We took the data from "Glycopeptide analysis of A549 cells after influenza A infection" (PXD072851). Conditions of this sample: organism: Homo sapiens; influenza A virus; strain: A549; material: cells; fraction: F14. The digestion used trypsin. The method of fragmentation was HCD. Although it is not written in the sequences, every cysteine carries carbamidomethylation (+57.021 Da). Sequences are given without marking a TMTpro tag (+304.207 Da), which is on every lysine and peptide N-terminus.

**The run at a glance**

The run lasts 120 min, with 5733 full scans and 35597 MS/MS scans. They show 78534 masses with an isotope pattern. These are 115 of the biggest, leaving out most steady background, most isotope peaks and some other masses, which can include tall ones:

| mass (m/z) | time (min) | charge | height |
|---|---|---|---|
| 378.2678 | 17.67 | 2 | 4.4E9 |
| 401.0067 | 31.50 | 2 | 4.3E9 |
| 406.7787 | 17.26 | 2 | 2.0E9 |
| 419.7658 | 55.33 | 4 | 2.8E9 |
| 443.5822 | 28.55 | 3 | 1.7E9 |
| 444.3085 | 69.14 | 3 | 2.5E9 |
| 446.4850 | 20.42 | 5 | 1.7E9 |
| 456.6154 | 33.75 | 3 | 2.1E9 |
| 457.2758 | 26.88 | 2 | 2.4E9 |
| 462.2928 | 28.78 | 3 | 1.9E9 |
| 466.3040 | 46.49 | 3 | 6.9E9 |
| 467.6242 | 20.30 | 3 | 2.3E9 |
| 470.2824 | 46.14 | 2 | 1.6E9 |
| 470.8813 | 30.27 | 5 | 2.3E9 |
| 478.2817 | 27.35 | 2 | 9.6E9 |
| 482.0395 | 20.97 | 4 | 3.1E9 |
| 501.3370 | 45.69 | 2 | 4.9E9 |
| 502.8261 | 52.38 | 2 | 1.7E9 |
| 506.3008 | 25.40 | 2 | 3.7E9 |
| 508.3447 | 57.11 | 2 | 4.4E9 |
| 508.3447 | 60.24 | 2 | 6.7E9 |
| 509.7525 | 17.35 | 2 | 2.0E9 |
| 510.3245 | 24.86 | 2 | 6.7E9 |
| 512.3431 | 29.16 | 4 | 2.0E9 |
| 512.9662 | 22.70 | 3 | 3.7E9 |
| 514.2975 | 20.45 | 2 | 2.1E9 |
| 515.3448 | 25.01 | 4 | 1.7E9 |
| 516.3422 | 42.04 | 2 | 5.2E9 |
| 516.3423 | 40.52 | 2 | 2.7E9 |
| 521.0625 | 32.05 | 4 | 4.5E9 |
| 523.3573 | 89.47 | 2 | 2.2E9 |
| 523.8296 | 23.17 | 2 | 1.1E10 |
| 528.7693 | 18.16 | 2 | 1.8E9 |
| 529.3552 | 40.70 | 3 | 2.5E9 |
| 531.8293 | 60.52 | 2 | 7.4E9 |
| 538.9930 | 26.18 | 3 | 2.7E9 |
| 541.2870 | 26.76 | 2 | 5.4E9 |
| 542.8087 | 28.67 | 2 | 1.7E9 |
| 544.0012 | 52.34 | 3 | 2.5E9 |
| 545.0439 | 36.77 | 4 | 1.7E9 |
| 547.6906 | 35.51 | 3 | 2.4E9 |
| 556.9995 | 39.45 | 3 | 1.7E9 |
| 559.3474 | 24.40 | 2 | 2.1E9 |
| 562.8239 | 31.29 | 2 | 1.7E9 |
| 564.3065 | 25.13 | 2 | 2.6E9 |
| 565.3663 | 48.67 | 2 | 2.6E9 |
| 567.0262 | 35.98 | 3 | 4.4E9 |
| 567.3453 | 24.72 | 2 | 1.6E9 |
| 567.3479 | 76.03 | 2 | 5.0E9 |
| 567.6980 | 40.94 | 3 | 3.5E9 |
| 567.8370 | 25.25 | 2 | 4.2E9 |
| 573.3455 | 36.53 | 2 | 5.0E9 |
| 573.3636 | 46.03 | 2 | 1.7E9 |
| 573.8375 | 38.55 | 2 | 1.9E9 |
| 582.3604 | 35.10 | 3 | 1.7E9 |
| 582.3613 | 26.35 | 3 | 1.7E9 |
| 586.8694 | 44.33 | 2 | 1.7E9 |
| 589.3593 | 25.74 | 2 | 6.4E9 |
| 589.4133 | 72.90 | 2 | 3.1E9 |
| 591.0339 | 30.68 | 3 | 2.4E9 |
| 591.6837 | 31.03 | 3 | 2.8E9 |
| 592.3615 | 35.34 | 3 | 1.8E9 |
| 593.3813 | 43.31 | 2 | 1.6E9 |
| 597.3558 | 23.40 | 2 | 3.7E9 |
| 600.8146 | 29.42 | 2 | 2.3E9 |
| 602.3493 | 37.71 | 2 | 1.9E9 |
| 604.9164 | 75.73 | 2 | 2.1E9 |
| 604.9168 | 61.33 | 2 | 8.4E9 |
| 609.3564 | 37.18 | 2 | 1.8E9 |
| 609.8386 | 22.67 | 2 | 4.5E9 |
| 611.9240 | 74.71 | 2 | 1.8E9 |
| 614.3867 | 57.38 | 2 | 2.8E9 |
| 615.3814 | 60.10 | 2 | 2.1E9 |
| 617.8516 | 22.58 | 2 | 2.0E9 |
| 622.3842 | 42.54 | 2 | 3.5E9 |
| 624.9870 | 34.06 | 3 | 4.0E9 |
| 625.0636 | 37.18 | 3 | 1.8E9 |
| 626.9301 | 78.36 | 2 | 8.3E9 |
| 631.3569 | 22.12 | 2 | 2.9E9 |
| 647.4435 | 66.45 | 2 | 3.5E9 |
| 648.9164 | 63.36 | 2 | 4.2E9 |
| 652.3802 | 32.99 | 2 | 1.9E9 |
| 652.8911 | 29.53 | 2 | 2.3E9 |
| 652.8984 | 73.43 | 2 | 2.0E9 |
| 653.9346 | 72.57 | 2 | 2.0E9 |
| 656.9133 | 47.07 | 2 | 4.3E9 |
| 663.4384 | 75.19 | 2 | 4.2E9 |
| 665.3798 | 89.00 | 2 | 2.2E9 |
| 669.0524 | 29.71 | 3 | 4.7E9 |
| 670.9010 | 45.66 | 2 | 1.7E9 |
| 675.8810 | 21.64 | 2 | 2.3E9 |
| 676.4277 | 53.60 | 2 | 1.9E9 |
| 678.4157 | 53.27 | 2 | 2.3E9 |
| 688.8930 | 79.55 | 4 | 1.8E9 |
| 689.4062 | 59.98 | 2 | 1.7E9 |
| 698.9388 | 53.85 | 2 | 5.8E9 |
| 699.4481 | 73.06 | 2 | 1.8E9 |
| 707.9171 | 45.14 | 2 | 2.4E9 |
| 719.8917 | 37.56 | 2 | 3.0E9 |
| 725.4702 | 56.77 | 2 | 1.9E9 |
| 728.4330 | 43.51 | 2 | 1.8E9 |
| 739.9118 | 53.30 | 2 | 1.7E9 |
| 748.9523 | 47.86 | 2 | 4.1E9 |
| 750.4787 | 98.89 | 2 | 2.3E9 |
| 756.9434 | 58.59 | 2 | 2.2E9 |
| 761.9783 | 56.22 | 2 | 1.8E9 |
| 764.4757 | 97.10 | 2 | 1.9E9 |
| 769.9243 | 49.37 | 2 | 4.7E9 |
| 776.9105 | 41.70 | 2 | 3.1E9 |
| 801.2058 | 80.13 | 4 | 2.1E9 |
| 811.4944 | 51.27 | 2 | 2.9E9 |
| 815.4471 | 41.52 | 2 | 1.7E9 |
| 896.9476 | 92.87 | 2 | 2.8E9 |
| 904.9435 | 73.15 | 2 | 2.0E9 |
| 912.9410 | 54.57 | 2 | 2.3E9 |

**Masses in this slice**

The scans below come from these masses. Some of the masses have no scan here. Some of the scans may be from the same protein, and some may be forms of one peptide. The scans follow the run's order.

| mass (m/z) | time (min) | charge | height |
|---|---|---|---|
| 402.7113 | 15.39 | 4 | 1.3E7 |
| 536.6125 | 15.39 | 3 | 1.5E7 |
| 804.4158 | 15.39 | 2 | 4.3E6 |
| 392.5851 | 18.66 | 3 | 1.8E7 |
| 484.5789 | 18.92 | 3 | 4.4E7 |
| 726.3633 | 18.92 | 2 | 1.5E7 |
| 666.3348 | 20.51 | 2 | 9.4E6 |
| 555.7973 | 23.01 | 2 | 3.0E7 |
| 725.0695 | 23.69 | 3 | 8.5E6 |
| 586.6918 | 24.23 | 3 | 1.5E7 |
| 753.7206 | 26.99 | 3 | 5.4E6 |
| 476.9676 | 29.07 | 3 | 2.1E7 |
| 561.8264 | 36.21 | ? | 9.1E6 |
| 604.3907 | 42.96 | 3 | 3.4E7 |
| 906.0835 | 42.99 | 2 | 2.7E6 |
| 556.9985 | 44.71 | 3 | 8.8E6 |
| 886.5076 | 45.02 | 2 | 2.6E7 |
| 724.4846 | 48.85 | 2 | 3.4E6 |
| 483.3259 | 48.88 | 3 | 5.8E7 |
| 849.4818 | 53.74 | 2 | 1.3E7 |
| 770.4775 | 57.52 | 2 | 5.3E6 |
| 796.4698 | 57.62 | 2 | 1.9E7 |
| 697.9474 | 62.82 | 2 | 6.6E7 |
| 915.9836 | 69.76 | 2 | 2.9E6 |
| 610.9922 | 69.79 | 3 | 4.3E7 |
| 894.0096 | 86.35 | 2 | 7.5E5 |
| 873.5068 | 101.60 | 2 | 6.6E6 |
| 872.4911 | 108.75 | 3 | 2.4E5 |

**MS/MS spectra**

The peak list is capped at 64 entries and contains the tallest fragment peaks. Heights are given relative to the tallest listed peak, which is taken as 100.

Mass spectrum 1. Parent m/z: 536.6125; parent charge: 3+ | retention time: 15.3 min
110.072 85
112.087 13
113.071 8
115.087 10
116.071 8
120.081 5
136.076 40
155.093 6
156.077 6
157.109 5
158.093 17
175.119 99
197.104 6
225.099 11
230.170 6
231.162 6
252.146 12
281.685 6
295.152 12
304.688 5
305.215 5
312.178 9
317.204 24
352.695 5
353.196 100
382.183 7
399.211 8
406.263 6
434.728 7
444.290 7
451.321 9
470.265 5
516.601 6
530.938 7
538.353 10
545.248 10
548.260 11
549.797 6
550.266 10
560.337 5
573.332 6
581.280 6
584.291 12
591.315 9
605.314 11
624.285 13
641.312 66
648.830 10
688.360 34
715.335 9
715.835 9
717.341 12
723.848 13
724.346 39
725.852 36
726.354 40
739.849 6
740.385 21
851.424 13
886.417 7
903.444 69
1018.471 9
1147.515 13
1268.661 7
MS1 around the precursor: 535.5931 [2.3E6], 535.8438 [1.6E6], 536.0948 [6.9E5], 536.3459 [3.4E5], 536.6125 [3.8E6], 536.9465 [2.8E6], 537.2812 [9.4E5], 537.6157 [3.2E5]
Assignments:
175.119: y1 +R
312.178: y2 +H
399.211: y3 +S
584.291: y5 +GQ
641.312: y6 +G
740.385: y7 +V
903.444: y8 +Y
1018.471: y9 +D
1147.515: y10 +E
231.162: b1++ +R
353.196: b3++ +ED
434.728: b4++ +Y
605.314: b8++
648.830: b9++ +S
157.109: y1-H2O
158.093: y1-NH3
295.152: y2-NH3
382.183: y3-NH3
624.285: y6-NH3
886.417: y8-NH3
573.332: b2-NH3
688.360: b3-NH3
851.424: b4-NH3
530.938: p-NH3+++
197.104: internal SH-CO
225.099: internal SH
110.072: imm H
112.087: imm R-NH3
136.076: imm Y
305.215: tag ion
Possible peptides:
  REDYVGGQSHR [99%]
From: E3 ubiquitin-protein ligase RBBP6 (RBBP6, Q7Z6E9)

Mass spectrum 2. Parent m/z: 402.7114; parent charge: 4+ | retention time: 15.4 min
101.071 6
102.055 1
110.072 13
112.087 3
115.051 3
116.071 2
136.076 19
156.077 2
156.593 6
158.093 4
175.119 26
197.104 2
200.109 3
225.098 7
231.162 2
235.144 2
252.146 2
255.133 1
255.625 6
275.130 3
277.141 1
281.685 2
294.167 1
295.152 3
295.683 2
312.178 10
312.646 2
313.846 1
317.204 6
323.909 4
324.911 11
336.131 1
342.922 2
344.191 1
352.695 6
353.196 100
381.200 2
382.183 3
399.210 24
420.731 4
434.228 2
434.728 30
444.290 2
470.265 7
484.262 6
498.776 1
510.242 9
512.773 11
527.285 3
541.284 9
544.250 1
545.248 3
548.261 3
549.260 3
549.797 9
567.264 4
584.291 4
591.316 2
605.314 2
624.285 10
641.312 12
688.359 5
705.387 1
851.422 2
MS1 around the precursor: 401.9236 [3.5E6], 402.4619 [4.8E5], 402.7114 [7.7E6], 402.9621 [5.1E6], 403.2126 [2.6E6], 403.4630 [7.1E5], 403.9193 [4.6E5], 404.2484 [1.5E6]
The same neutral mass as scan 1, in a different charge state and at about the same time. Recurring here: that scan's b3++, b4++, b8++, y1, y2, y3, y5 and y6.
Assignments:
175.119: y1 +R
312.178: y2 +H
156.593: y2++
399.210: y3 +S
200.109: y3++
584.291: y5 +GQ
641.312: y6 +G
231.162: b1++ +R
295.683: b2++ +E
705.387: b3 +D
353.196: b3++
434.728: b4++ +Y
484.262: b5++ +V
512.773: b6++ +G
541.284: b7++ +G
605.314: b8++ +Q
158.093: y1-NH3
294.167: y2-H2O
295.152: y2-NH3
381.200: y3-H2O
382.183: y3-NH3
510.242: y4-NH3
255.133: y4-H2O++
255.625: y4-NH3++
567.264: y5-NH3
624.285: y6-NH3
312.646: y6-NH3++
688.359: b3-NH3
344.191: b3-H2O++
851.422: b4-NH3
115.051: internal GG
197.104: internal SH-CO
225.098: internal SH
101.071: imm Q
102.055: imm E
110.072: imm H
112.087: imm R-NH3
136.076: imm Y
Possible peptides:
  REDYVGGQSHR [99%]
From: E3 ubiquitin-protein ligase RBBP6 (RBBP6, Q7Z6E9)

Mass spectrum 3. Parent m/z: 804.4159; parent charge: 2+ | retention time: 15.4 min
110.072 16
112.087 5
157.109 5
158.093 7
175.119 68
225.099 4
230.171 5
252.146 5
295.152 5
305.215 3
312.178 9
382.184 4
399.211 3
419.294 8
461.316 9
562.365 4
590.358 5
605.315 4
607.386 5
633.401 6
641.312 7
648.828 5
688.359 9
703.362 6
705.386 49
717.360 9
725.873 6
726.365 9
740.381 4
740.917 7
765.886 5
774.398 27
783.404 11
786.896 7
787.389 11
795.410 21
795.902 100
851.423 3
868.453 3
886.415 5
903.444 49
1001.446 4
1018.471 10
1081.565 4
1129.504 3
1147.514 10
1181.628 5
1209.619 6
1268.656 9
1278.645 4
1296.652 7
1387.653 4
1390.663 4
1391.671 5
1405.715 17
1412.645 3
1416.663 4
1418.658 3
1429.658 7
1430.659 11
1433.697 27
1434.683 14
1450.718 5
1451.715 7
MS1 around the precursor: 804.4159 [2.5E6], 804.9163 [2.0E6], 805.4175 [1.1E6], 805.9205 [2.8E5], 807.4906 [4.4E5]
Same neutral mass as scan 2, in a different charge state and at about the same time. Shared peaks include scan 2's b3, b8++, y1, y2, y3 and y6.
Assignments:
175.119: y1 +R
312.178: y2 +H
399.211: y3 +S
641.312: y6 +GGQ
740.381: y7 +V
903.444: y8 +Y
1018.471: y9 +D
1147.514: y10 +E
461.316: b1 +R
590.358: b2 +E
705.386: b3 +D
868.453: b4 +Y
1081.565: b7 +VGG
1209.619: b8 +Q
605.315: b8++
1296.652: b9 +S
648.828: b9++
717.360: b10++ +H
157.109: y1-H2O
158.093: y1-NH3
295.152: y2-NH3
382.184: y3-NH3
886.415: y8-NH3
1001.446: y9-NH3
1129.504: y10-H2O
688.359: b3-NH3
851.423: b4-NH3
1278.645: b9-H2O
562.365: a2
1181.628: a8
1268.656: a9
795.410: p-H2O++
795.902: p-NH3++
225.099: internal SH
110.072: imm H
112.087: imm R-NH3
305.215: tag ion
Possible peptides:
  REDYVGGQSHR [99%]
From: E3 ubiquitin-protein ligase RBBP6 (RBBP6, Q7Z6E9)

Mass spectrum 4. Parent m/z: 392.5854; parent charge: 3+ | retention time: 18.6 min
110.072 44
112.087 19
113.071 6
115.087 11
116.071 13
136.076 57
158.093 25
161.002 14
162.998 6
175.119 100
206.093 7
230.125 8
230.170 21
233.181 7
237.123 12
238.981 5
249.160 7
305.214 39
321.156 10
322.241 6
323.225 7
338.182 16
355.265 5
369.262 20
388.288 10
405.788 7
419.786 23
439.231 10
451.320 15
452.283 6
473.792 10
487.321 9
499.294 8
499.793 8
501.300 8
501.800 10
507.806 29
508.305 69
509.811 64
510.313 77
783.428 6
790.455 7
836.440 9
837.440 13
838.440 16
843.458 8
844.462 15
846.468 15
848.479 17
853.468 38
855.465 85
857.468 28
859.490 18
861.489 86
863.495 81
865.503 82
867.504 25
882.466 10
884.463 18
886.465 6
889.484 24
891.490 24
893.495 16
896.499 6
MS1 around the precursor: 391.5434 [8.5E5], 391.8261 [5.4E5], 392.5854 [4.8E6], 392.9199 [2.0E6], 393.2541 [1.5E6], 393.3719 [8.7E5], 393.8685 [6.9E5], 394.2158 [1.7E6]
Assignments: no ion series assigned
Possible peptides: no peptide assigned

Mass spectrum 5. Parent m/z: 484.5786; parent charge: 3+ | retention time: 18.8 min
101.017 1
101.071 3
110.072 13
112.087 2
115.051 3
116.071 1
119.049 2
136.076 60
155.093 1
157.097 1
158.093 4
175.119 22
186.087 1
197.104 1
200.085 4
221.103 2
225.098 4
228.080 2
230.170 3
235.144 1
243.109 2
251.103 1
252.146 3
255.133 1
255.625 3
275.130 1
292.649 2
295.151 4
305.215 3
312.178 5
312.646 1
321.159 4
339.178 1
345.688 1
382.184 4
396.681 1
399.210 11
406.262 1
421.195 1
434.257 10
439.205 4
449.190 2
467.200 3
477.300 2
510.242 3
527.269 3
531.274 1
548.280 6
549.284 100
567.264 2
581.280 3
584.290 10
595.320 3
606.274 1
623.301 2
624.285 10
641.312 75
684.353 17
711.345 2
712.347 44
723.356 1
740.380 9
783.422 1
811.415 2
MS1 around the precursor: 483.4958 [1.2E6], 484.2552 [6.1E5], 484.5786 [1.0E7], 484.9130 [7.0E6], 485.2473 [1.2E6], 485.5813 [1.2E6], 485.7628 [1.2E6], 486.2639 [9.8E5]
Relative to scan 1, the neutral mass is about 156.10 Da lighter. The peaks in common include scan 1's y1, y2, y3, y5, y6 and y7.
Assignments:
175.119: y1 +R
312.178: y2 +H
399.210: y3 +S
527.269: y4 +Q
584.290: y5 +G
292.649: y5++
641.312: y6 +G
321.159: y6++
740.380: y7 +V
434.257: b1 +E
549.284: b2 +D
712.347: b3 +Y
811.415: b4 +V
158.093: y1-NH3
295.151: y2-NH3
382.184: y3-NH3
510.242: y4-NH3
255.133: y4-H2O++
255.625: y4-NH3++
567.264: y5-NH3
623.301: y6-H2O
624.285: y6-NH3
312.646: y6-NH3++
723.356: y7-NH3
531.274: b2-H2O
406.262: a1
684.353: a3
783.422: a4
115.051: internal GG
157.097: internal VG
186.087: internal GQ
197.104: internal SH-CO
225.098: internal SH
243.109: internal GGQ
101.071: imm Q
110.072: imm H
112.087: imm R-NH3
136.076: imm Y
305.215: tag ion
Possible peptides:
  EDYVGGQSHR [99%]
From: E3 ubiquitin-protein ligase RBBP6 (RBBP6, Q7Z6E9)

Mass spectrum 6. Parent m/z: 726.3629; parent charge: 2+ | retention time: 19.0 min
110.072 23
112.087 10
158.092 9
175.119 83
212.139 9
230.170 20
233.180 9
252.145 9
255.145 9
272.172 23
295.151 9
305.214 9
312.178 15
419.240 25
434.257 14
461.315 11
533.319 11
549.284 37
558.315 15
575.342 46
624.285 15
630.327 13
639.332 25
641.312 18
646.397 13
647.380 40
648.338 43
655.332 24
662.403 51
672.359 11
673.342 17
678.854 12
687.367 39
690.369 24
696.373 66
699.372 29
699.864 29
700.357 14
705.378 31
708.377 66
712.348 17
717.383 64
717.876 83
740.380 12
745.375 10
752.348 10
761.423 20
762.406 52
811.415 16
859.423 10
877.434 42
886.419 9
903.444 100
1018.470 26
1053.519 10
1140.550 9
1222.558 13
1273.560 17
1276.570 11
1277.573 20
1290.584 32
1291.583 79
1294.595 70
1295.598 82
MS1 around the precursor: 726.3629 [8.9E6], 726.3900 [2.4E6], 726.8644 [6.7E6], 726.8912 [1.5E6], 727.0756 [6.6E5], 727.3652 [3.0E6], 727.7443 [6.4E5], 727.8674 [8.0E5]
The same neutral mass as scan 5, in a different charge state and at about the same time. Shared peaks include that scan's b1, b2, b3, b4, y1, y2, y6 and y7.
Assignments:
175.119: y1 +R
312.178: y2 +H
641.312: y6
740.380: y7 +V
903.444: y8 +Y
1018.470: y9 +D
434.257: b1 +E
549.284: b2 +D
712.348: b3 +Y
811.415: b4 +V
1053.519: b7 +GGQ
1140.550: b8 +S
158.092: y1-NH3
295.151: y2-NH3
624.285: y6-NH3
886.419: y8-NH3
110.072: imm H
112.087: imm R-NH3
305.214: tag ion
Possible peptides:
  EDYVGGQSHR [99%]
From: E3 ubiquitin-protein ligase RBBP6 (RBBP6, Q7Z6E9)
Looks chimeric with: RADDDRFPR, 2+, precursor 726.39. Ions: y2 272.172, y3 419.240, y4 575.342, b3 647.380, y5 690.369, b4 762.406, b5 877.434

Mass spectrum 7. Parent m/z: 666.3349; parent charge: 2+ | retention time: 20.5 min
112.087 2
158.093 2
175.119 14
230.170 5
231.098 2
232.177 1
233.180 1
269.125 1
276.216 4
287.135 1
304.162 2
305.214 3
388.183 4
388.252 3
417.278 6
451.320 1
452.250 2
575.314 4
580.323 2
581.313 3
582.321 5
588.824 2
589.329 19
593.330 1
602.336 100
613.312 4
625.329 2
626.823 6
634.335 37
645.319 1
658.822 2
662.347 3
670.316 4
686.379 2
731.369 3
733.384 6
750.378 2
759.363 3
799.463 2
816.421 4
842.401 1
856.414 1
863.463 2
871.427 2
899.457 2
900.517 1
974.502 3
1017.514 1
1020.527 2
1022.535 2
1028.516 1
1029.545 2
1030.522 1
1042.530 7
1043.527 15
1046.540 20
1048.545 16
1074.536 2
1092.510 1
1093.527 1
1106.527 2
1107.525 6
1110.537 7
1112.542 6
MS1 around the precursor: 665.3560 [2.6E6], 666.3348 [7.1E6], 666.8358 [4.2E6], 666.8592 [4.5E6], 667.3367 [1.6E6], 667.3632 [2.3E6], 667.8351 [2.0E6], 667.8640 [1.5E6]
Assignments:
175.119: y1 +R
304.162: y2 +E
575.314: y5 +GLT
662.347: y6 +S
733.384: y7 +A
452.250: b1 +M(+15.99)
670.316: b3 +M(+15.99)A
1028.516: b7
158.093: y1-NH3
287.135: y2-NH3
388.183: y3-NH3
645.319: y6-NH3
816.421: y8-CH4SO
750.378: b5-CH4SO
863.463: b6-CH4SO
634.335: p-CH4SO++
112.087: imm R-NH3
305.214: tag ion
Possible peptides:
  M(+15.99)M(+15.99)ASGLTER [90%]
From: ATP-binding cassette sub-family F member 2 (ABCF2, Q9UG63)

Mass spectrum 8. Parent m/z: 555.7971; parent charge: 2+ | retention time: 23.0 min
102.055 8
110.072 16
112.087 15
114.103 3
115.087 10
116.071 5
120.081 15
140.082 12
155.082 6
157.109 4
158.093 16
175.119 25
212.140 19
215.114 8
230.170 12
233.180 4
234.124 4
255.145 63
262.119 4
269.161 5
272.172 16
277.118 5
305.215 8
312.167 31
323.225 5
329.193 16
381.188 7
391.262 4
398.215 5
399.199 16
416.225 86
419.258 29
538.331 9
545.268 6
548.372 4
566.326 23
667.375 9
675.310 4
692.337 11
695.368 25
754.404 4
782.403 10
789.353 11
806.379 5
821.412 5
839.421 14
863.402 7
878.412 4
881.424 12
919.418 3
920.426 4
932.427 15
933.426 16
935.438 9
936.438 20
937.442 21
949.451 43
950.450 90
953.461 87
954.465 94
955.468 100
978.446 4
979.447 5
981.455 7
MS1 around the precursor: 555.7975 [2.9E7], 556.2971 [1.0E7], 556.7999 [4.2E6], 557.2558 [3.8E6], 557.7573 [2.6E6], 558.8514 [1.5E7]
Assignments:
175.119: y1 +R
272.172: y2 +P
329.193: y3 +G
416.225: y4 +S
545.268: y5 +E
692.337: y6 +F
419.258: b1 +N
566.326: b2 +F
695.368: b3 +E
782.403: b4 +S
839.421: b5 +G
157.109: y1-H2O
158.093: y1-NH3
255.145: y2-NH3
312.167: y3-NH3
398.215: y4-H2O
399.199: y4-NH3
675.310: y6-NH3
821.412: b5-H2O
391.262: a1
538.331: a2
667.375: a3
754.404: a4
102.055: imm E
112.087: imm R-NH3
120.081: imm F
305.215: tag ion
Possible peptides:
  NFESGPR [99%]
From: E3 ubiquitin-protein ligase RBBP6 (RBBP6, Q7Z6E9)

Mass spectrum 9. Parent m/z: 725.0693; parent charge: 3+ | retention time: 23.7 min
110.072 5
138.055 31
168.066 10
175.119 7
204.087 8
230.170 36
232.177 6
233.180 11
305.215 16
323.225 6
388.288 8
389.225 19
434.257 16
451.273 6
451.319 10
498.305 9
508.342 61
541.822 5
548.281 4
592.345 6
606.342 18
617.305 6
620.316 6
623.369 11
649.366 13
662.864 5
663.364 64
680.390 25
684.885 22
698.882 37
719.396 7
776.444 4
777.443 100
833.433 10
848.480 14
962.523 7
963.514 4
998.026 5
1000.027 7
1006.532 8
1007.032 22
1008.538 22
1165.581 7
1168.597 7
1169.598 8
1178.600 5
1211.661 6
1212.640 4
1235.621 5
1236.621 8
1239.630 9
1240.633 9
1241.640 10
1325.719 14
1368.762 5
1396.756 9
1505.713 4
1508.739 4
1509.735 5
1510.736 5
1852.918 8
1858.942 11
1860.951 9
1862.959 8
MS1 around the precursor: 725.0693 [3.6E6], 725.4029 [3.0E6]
Assignments:
451.319: y1 +K
508.342: y2 +G
623.369: y3 +D
680.390: y4 +G
777.443: y5 +P
389.225: y5++
848.480: y6 +A
962.523: y7 +N
1178.600: y9 +SE
434.257: b1 +E
498.305: b3++ +KE
541.822: b4++ +S
606.342: b5++ +E
1325.719: b6 +N
663.364: b6++
1396.756: b7 +A
698.882: b7++
833.433: b10++ +PGD
1368.762: a7
719.396: p-NH3+++
305.215: tag ion
Possible peptides:
  EKESENAPGDGK [99%]
From: E3 ubiquitin-protein ligase RBBP6 (RBBP6, Q7Z6E9)

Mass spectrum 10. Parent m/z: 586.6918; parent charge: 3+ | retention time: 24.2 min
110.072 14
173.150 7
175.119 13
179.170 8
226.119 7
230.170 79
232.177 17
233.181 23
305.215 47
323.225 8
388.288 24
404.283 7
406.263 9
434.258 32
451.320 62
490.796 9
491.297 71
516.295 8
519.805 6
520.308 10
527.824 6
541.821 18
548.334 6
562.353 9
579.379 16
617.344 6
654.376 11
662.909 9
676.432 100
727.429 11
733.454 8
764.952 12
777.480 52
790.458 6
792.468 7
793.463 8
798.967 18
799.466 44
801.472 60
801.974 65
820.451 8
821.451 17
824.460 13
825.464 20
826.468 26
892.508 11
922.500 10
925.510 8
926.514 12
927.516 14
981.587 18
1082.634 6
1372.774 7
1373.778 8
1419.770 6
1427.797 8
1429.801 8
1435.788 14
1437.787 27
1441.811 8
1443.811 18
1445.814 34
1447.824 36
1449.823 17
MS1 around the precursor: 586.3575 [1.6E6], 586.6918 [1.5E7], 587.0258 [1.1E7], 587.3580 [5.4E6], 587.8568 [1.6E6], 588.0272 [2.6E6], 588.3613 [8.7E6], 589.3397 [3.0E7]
Assignments:
451.320: y1 +K
579.379: y2 +Q
676.432: y3 +P
777.480: y4 +T
892.508: y5 +D
662.909: y6++ +K
434.258: b1 +E
981.587: b3 +KD
491.297: b3++
1082.634: b4 +T
541.821: b4++
654.376: b6++ +PQ
562.353: y2-NH3
406.263: a1
305.215: tag ion
Possible peptides:
  EKDTPQK [99%]
From: Tripartite motif-containing protein 59 (TRIM59, Q8IWR1) (or a close relative)

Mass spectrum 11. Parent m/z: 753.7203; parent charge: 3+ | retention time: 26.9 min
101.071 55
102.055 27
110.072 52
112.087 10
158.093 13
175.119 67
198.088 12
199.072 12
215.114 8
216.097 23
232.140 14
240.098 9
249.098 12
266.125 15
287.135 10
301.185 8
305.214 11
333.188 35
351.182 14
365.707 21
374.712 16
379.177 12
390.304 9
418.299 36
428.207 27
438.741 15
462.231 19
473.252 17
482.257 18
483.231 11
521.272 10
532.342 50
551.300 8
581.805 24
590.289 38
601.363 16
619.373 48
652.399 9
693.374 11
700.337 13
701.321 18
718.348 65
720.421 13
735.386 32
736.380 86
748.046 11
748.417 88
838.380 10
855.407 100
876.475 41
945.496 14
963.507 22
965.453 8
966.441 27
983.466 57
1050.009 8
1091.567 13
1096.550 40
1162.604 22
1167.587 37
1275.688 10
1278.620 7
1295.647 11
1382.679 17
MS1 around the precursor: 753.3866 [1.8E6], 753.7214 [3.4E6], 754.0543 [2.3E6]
Assignments:
175.119: y1 +R
232.140: y2 +G
333.188: y3 +T
462.231: y4 +E
590.289: y5 +Q
718.348: y6 +Q
855.407: y7 +H
428.207: y7++
983.466: y8 +Q
1096.550: y9 +L
1167.587: y10 +A
1295.647: y11 +Q
1382.679: y12 +S
418.299: b1 +L
532.342: b2 +N
619.373: b3 +S
748.417: b4 +E
876.475: b5 +Q
963.507: b6 +S
1091.567: b7 +Q
1162.604: b8 +A
1275.688: b9 +L
158.093: y1-NH3
215.114: y2-NH3
287.135: y5-NH3++
700.337: y6-H2O
701.321: y6-NH3
838.380: y7-NH3
965.453: y8-H2O
966.441: y8-NH3
483.231: y8-H2O++
1278.620: y11-NH3
601.363: b3-H2O
945.496: b6-H2O
390.304: a1
720.421: a4
198.088: internal QS-H2O
216.097: internal QS
266.125: internal QH
101.071: imm Q
102.055: imm E
110.072: imm H
112.087: imm R-NH3
305.214: tag ion
Possible peptides:
  LNSEQSQALQHQQETGR isolated at M+1 [99%]
From: Envoplakin (EVPL, Q92817)

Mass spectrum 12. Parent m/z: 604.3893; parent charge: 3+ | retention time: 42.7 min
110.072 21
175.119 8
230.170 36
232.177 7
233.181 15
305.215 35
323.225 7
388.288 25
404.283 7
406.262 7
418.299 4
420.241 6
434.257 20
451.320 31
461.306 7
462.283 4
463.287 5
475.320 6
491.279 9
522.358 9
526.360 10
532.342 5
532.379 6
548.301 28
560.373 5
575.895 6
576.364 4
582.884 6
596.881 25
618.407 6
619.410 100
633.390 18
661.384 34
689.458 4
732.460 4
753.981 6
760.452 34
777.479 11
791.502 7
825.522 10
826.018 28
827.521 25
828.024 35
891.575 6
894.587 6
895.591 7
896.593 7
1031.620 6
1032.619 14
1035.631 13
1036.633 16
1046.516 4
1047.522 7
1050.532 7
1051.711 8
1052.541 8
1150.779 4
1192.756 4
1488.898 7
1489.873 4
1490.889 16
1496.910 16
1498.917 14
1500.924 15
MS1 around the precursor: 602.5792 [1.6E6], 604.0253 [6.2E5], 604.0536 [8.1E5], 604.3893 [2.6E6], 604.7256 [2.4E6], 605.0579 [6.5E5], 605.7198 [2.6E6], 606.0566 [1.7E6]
Assignments:
451.320: y1 +K
522.358: y2 +A
619.410: y3 +P
1051.711: y4 +K
526.360: y4++
1150.779: y5 +V
575.895: y5++
689.458: y7++ +NI
434.257: b1 +E
548.301: b2 +N
661.384: b3 +I
760.452: b4 +V
1192.756: b5 +K
596.881: b5++
406.262: a1
633.390: a3
732.460: a4
305.215: tag ion
Possible peptides:
  ENIVKPAK [99%]
From: E3 ubiquitin-protein ligase RBBP6 (RBBP6, Q7Z6E9)

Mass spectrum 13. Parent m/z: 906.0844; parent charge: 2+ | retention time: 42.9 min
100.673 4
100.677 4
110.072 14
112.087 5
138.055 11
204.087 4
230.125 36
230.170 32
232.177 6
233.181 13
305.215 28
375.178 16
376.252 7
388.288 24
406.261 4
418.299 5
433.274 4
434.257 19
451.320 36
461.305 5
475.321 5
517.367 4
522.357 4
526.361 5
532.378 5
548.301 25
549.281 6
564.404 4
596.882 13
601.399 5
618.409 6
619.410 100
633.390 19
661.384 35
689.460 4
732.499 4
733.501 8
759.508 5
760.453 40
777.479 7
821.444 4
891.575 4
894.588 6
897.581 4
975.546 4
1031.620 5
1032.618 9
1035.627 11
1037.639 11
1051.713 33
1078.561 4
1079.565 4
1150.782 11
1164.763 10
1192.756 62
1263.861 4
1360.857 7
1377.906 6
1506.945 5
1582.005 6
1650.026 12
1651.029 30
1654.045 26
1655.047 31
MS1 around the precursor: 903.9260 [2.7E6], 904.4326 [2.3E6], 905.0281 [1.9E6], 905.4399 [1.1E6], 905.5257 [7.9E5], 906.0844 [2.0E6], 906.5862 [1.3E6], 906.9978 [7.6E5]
The same neutral mass as scan 12, at another charge and at about the same time. Recurring here: that scan's b5++, y1, y2, y3, y4, y4++, y5 and y7++.
Assignments:
451.320: y1 +K
522.357: y2 +A
619.410: y3 +P
1051.713: y4 +K
526.361: y4++
1150.782: y5 +V
1263.861: y6 +I
1377.906: y7 +N
689.460: y7++
434.257: b1 +E
548.301: b2 +N
661.384: b3 +I
760.453: b4 +V
1192.756: b5 +K
596.882: b5++
1360.857: b7 +PA
601.399: y3-H2O
406.261: a1
633.390: a3
1164.763: a5
532.378: internal VK
759.508: internal NIVK
305.215: tag ion
Possible peptides:
  ENIVKPAK [99%]
From: E3 ubiquitin-protein ligase RBBP6 (RBBP6, Q7Z6E9)

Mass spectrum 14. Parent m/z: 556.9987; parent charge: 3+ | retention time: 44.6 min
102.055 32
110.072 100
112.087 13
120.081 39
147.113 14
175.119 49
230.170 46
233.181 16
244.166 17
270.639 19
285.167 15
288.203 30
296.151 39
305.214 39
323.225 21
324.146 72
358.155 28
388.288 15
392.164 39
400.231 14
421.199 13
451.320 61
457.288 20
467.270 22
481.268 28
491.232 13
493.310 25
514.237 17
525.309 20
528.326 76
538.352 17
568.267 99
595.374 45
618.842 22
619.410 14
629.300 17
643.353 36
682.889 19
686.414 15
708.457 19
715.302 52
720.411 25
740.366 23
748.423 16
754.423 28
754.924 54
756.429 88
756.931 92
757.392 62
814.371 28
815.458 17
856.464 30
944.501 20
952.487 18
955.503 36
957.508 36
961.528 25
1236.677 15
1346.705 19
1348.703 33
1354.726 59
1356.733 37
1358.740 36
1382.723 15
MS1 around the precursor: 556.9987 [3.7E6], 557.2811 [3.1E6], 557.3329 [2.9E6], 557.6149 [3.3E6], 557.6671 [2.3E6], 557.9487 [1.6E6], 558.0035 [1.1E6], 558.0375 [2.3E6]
Assignments:
451.320: y1 +K
538.352: y2 +S
595.374: y3 +G
708.457: y4 +L
961.528: b5
481.268: b5++
686.414: b3-NH3
815.458: b4-NH3
944.501: b5-NH3
102.055: imm E
112.087: imm R-NH3
305.214: tag ion
Possible peptides:
  RIEEELGSK [80%]
From: Alpha-enolase (ENO1, P06733), if the peptide is right

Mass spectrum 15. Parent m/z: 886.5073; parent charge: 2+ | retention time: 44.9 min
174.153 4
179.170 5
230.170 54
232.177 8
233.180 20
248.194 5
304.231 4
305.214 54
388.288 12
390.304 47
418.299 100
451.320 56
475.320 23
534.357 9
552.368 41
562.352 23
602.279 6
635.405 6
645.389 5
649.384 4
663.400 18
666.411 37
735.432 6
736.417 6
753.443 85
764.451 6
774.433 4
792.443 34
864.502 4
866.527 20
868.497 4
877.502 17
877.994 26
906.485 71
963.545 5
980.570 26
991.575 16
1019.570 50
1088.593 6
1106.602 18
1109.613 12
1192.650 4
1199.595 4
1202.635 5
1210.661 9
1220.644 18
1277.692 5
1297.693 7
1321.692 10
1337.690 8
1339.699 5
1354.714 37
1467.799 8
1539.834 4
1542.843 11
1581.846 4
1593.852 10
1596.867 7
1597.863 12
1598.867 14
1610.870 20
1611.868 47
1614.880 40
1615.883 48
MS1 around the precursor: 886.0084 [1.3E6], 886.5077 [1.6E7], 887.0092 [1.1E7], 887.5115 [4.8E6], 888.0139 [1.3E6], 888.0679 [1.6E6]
Assignments:
451.320: y1 +K
552.368: y2 +T
666.411: y3 +N
753.443: y4 +S
866.527: y5 +I
980.570: y6 +N
1109.613: y7 +E
1210.661: y8 +T
1297.693: y9 +S
1354.714: y10 +G
418.299: b1 +I
475.320: b2 +G
562.352: b3 +S
663.400: b4 +T
792.443: b5 +E
906.485: b6 +N
1019.570: b7 +I
1106.602: b8 +S
1220.644: b9 +N
1321.692: b10 +T
649.384: y3-NH3
735.432: y4-H2O
736.417: y4-NH3
963.545: y6-NH3
1192.650: y8-H2O
1337.690: y10-NH3
645.389: b4-H2O
774.433: b5-H2O
1088.593: b8-H2O
1202.635: b9-H2O
390.304: a1
534.357: a3
635.405: a4
764.451: a5
991.575: a7
877.502: p-H2O++
877.994: p-NH3++
305.214: tag ion
Possible peptides:
  IGSTENISNTK [99%]
From: E3 ubiquitin-protein ligase RBBP6 (RBBP6, Q7Z6E9)

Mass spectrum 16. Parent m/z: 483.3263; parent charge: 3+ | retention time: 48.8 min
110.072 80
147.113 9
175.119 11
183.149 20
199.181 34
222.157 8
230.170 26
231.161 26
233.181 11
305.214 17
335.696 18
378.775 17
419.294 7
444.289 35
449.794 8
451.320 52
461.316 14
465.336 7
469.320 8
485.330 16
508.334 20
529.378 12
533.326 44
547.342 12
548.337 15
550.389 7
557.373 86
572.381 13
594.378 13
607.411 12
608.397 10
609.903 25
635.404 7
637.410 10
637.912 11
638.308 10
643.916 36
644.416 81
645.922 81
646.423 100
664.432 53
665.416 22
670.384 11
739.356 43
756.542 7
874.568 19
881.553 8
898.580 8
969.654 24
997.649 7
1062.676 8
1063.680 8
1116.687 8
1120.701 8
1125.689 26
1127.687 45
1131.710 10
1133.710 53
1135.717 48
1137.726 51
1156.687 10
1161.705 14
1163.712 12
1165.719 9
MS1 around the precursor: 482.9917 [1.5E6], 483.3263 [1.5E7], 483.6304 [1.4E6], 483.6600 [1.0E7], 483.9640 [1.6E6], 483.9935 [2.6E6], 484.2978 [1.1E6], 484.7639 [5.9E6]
Assignments:
451.320: y1 +K
550.389: y2 +V
607.411: y3 +G
664.432: y4 +G
874.568: y6 +PI
461.316: b1 +R
231.161: b1++
898.580: b6
449.794: b6++
997.649: b7 +V
646.423: y4-H2O
557.373: b2-NH3
881.553: b6-NH3
969.654: a7
305.214: tag ion
Possible peptides:
  RIPIGGVK [99%]
From: E3 ubiquitin-protein ligase RBBP6 (RBBP6, Q7Z6E9)

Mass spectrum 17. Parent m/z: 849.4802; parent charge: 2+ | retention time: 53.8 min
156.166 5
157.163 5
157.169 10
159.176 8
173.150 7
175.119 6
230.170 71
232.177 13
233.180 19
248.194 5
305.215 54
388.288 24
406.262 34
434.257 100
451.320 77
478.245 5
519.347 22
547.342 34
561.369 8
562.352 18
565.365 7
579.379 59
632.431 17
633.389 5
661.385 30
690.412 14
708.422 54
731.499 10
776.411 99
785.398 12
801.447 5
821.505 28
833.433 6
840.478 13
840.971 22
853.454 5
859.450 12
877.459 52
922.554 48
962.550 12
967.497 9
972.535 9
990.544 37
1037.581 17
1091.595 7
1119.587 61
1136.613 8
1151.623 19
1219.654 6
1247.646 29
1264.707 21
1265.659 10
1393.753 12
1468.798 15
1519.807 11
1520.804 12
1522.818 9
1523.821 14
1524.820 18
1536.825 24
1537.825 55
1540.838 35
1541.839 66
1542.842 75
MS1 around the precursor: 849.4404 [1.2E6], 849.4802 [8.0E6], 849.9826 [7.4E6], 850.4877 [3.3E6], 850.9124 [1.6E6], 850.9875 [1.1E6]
Assignments:
451.320: y1 +K
579.379: y2 +Q
708.422: y3 +E
821.505: y4 +L
922.554: y5 +T
1037.581: y6 +D
1151.623: y7 +N
1264.707: y8 +L
434.257: b1 +E
547.342: b2 +L
661.385: b3 +N
776.411: b4 +D
877.459: b5 +T
990.544: b6 +L
1119.587: b7 +E
1247.646: b8 +Q
561.369: y2-H2O
562.352: y2-NH3
690.412: y3-H2O
859.450: b5-H2O
972.535: b6-H2O
406.262: a1
519.347: a2
633.389: a3
962.550: a6
1091.595: a7
1219.654: a8
840.478: p-H2O++
840.971: p-NH3++
305.215: tag ion
Possible peptides:
  ELNDTLEQK [99%]
From: Tripartite motif-containing protein 59 (TRIM59, Q8IWR1) (or a close relative)
Looks chimeric with: TLLVNCQNK, 2+, precursor 849.50. Ions: y2 565.365, b3 632.431, b4 731.499, y4 853.454, y5 967.497

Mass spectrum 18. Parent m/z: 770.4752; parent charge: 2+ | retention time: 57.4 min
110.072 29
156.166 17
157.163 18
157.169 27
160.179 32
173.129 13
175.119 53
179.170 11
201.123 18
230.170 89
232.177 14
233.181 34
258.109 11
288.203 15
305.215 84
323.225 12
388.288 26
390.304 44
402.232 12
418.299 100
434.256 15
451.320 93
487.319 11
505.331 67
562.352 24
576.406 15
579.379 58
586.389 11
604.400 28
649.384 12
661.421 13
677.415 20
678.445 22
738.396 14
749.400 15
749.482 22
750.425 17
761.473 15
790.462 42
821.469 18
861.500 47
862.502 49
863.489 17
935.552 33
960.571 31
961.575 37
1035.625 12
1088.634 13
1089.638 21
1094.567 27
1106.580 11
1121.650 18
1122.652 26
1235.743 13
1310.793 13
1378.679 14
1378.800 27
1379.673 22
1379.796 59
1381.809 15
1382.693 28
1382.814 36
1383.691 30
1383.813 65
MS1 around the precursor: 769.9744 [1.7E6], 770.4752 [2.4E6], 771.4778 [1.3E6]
Assignments:
451.320: y1 +K
579.379: y2 +Q
678.445: y3 +V
749.482: y4 +A
935.552: y6 +GE
1121.650: y8 +SV
418.299: b1 +L
505.331: b2 +S
604.400: b3 +V
661.421: b4 +G
790.462: b5 +E
861.500: b6 +A
960.571: b7 +V
1088.634: b8 +Q
562.352: y2-NH3
487.319: b2-H2O
586.389: b3-H2O
390.304: a1
576.406: a3
258.109: internal GEA
305.215: tag ion
862.502: b6 M+1
961.575: b7 M+1
1089.638: b8 M+1
1122.652: y8 M+1
Possible peptides:
  LSVGEAVQK isolated at M+1 [99%]
From: Envoplakin (EVPL, Q92817)

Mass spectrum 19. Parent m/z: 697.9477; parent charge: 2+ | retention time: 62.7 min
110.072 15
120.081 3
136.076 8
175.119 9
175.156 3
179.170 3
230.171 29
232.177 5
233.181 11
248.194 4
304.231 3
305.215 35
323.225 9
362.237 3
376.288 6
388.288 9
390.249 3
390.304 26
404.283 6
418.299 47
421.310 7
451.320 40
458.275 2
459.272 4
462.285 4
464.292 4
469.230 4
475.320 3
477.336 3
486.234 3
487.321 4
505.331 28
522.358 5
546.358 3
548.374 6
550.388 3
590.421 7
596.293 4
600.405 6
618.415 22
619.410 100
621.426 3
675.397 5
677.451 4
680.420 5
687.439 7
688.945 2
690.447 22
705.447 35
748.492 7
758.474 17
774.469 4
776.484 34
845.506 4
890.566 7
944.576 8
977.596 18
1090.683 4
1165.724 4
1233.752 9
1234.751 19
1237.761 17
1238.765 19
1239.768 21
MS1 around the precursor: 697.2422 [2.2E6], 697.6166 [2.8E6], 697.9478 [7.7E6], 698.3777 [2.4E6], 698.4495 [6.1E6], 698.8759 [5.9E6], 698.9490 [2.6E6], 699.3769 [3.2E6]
Assignments:
451.320: y1 +K
522.358: y2 +A
619.410: y3 +P
690.447: y4 +A
890.566: y6 +LS
977.596: y7 +S
418.299: b1 +I
505.331: b2 +S
618.415: b3 +L
705.447: b4 +S
776.484: b5 +A
944.576: b7 +PA
487.321: b2-H2O
600.405: b3-H2O
687.439: b4-H2O
758.474: b5-H2O
390.304: a1
477.336: a2
590.421: a3
677.451: a4
748.492: a5
688.945: p-H2O++
305.215: tag ion
Possible peptides:
  ISLSAPAK [99%]
From: E3 ubiquitin-protein ligase RBBP6 (RBBP6, Q7Z6E9)

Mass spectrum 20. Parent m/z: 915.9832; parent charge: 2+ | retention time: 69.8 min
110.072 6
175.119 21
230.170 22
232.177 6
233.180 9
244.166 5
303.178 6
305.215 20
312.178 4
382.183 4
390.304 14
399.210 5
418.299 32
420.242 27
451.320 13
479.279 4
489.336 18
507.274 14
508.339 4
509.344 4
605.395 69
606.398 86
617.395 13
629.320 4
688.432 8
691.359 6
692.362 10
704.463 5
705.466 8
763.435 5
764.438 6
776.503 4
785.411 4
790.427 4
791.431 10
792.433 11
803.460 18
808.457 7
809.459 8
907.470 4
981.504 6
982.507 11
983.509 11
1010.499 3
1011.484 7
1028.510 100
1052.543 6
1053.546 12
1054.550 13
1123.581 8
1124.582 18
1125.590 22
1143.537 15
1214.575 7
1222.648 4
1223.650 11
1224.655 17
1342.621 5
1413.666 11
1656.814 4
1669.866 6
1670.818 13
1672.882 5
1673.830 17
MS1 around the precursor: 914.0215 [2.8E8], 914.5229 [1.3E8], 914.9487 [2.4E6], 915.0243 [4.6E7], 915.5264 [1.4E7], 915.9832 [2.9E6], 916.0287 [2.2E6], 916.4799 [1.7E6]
Assignments:
175.119: y1 +R
312.178: y2 +H
399.210: y3 +S
629.320: y5 +MV
785.411: y7 +GV
1028.510: y9 +GW
1143.537: y10 +N(+0.98)
1214.575: y11 +A
1342.621: y12 +Q
1413.666: y13 +A
418.299: b1 +L
489.336: b2 +A
617.395: b3 +Q
688.432: b4 +A
803.460: b5 +N(+0.98)
382.183: y3-NH3
1010.499: y9-H2O
1011.484: y9-NH3
390.304: a1
907.470: p-NH3++
110.072: imm H
305.215: tag ion
Possible peptides:
  LAQAN(+0.98)GWGVMVSHR [99%]
From: Alpha-enolase (ENO1, P06733)

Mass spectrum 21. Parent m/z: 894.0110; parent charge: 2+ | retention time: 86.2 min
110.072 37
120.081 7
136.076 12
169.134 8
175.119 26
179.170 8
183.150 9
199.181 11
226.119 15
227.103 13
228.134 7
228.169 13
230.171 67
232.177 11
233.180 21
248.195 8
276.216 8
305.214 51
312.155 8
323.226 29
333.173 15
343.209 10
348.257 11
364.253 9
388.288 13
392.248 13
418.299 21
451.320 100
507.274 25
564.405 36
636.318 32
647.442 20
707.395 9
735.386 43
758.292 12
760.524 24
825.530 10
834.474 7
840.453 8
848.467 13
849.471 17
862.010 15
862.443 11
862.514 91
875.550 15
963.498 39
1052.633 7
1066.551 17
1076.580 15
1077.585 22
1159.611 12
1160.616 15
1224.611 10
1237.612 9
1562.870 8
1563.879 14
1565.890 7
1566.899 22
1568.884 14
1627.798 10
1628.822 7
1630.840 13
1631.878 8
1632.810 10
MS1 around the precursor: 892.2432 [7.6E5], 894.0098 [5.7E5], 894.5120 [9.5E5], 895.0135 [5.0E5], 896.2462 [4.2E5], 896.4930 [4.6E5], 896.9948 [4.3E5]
Assignments:
451.320: y1 +K
564.405: y2 +I
1052.633: y6
392.248: b1 +S
507.274: b2 +D
636.318: b3 +E
735.386: b4 +V
848.467: b5 +I
963.498: b6 +D
1076.580: b7 +L
647.442: y3-CH4SO
760.524: y4-CH4SO
875.550: y5-CH4SO
1159.611: b8-CH4SO
364.253: a1
707.395: a4
862.010: p-CH4SO++
305.214: tag ion
1160.616: b8-CH4SO M+1
Possible peptides:
  SDEVIDLM(+15.99)IK [99%]
From: PHD finger protein 10 (PHF10, Q8WUB8)

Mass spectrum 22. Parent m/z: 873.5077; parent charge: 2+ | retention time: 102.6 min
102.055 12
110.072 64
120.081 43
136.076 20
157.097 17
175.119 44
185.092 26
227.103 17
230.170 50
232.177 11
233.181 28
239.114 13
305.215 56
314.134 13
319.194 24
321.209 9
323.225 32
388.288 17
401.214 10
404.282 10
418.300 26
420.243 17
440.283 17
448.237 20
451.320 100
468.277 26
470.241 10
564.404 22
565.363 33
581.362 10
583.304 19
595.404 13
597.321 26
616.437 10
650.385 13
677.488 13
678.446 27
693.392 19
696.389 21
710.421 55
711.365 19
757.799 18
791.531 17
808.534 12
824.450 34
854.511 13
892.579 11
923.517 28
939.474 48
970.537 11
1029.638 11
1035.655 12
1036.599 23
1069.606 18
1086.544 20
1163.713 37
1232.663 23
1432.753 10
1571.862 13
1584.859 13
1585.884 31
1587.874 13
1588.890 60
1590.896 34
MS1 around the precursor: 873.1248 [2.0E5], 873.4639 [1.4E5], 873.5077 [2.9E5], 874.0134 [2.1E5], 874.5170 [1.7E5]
Assignments:
175.119: y1 +R
710.421: y6
1035.655: y9 +LVI
1163.713: y10 +Q
468.277: b1 +Y
583.304: b2 +D
711.365: b3 +Q
824.450: b4 +L
923.517: b5 +V
1036.599: b6 +I
693.392: y6-NH3
440.283: a1
102.055: imm E
136.076: imm Y
305.215: tag ion
Possible peptides:
  YDQLVIPPEVLR [80%]
From: Rho GTPase-activating protein 8 (ARHGAP8, P85298), if the peptide is right

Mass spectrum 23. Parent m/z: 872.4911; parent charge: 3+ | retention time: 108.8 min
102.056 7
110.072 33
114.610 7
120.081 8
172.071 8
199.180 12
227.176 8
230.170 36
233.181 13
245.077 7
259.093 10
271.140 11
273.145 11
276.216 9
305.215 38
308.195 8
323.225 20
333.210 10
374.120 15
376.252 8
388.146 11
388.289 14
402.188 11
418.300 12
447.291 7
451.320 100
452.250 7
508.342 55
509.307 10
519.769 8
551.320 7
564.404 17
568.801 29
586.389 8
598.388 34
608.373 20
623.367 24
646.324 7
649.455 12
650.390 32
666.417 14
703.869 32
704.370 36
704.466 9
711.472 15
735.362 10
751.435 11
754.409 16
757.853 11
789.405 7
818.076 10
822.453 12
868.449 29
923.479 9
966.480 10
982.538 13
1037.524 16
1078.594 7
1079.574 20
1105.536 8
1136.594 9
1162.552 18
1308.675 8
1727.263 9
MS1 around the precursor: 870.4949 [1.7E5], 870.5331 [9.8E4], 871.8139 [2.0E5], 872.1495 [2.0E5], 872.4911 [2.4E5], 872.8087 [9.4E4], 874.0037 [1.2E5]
Assignments:
451.320: y1 +K
508.342: y2 +G
623.367: y3 +D
754.409: y4 +M
868.449: y5 +N
982.538: y16++
452.250: b1 +M(+15.99)
551.320: b2 +V
650.390: b3 +V
751.435: b4 +T
923.479: b6 +GD
1037.524: b7 +N
1136.594: b8 +V
586.389: b3-CH4SO
271.140: internal NVG
388.146: internal TGDN
305.215: tag ion
Possible peptides:
  M(+15.99)VVTGDNVGNVILLNMDGK isolated at M+2 [90%]
From: DNA damage-binding protein 2 (DDB2, Q92466)

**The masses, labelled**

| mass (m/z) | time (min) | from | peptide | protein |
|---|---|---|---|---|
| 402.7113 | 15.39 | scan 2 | REDYVGGQSHR | RBBP6 |
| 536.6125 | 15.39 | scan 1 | REDYVGGQSHR | RBBP6 |
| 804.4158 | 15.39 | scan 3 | REDYVGGQSHR | RBBP6 |
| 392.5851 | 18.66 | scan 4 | unknown | - |
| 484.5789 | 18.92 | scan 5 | EDYVGGQSHR | RBBP6 |
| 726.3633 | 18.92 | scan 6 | EDYVGGQSHR | RBBP6 |
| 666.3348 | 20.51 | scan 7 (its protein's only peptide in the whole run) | M(+15.99)M(+15.99)ASGLTER | ABCF2 (rests on one peptide) |
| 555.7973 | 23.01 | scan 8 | NFESGPR | RBBP6 |
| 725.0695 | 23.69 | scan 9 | EKESENAPGDGK | RBBP6 |
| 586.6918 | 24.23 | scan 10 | EKDTPQK | TRIM59 (or a close relative) |
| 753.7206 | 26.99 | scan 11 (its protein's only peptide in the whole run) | LNSEQSQALQHQQETGR isolated at M+1 | EVPL (rests on one peptide) |
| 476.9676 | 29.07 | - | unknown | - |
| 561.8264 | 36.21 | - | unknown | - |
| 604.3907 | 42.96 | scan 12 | ENIVKPAK | RBBP6 |
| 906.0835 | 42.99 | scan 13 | ENIVKPAK | RBBP6 |
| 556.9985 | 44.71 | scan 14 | RIEEELGSK (uncertain) | ENO1, if the peptide is right |
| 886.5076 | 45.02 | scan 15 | IGSTENISNTK | RBBP6 |
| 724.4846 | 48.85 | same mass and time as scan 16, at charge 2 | RIPIGGVK | RBBP6 |
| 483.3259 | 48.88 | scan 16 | RIPIGGVK | RBBP6 |
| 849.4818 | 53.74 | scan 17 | ELNDTLEQK | TRIM59 (or a close relative) |
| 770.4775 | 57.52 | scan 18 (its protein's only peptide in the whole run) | LSVGEAVQK isolated at M+1 | EVPL (rests on one peptide) |
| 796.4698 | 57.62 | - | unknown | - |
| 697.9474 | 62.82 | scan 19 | ISLSAPAK | RBBP6 |
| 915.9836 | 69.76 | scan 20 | LAQAN(+0.98)GWGVMVSHR | ENO1 |
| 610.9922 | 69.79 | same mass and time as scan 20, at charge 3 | LAQAN(+0.98)GWGVMVSHR | ENO1 |
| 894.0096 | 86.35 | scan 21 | SDEVIDLM(+15.99)IK | PHF10 |
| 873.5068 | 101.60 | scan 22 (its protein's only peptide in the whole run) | YDQLVIPPEVLR (uncertain) | ARHGAP8, if the peptide is right (rests on one peptide) |
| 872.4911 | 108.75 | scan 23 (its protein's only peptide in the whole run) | M(+15.99)VVTGDNVGNVILLNMDGK isolated at M+2 | DDB2 (rests on one peptide) |

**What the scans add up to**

- Scans 1, 2, 3, 5, 6, 8, 9, 12, 13, 15, 16 and 19: 8 peptides of E3 ubiquitin-protein ligase RBBP6 (RBBP6, Q7Z6E9). These scans cover residues 74-81, 181-187, 880-890, 918-929, 1032-1039, 1200-1207 and 1219-1229 of its 1792 residues.
- Scans 10 and 17: 2 peptides of Tripartite motif-containing protein 59 (TRIM59, Q8IWR1). These scans cover residues 141-147 and 191-199 of its 403 residues. Each could also come from a close relative.
- Scans 11 and 18: 2 peptides of Envoplakin (EVPL, Q92817). These scans cover residues 69-85 and 1915-1923 of its 2033 residues.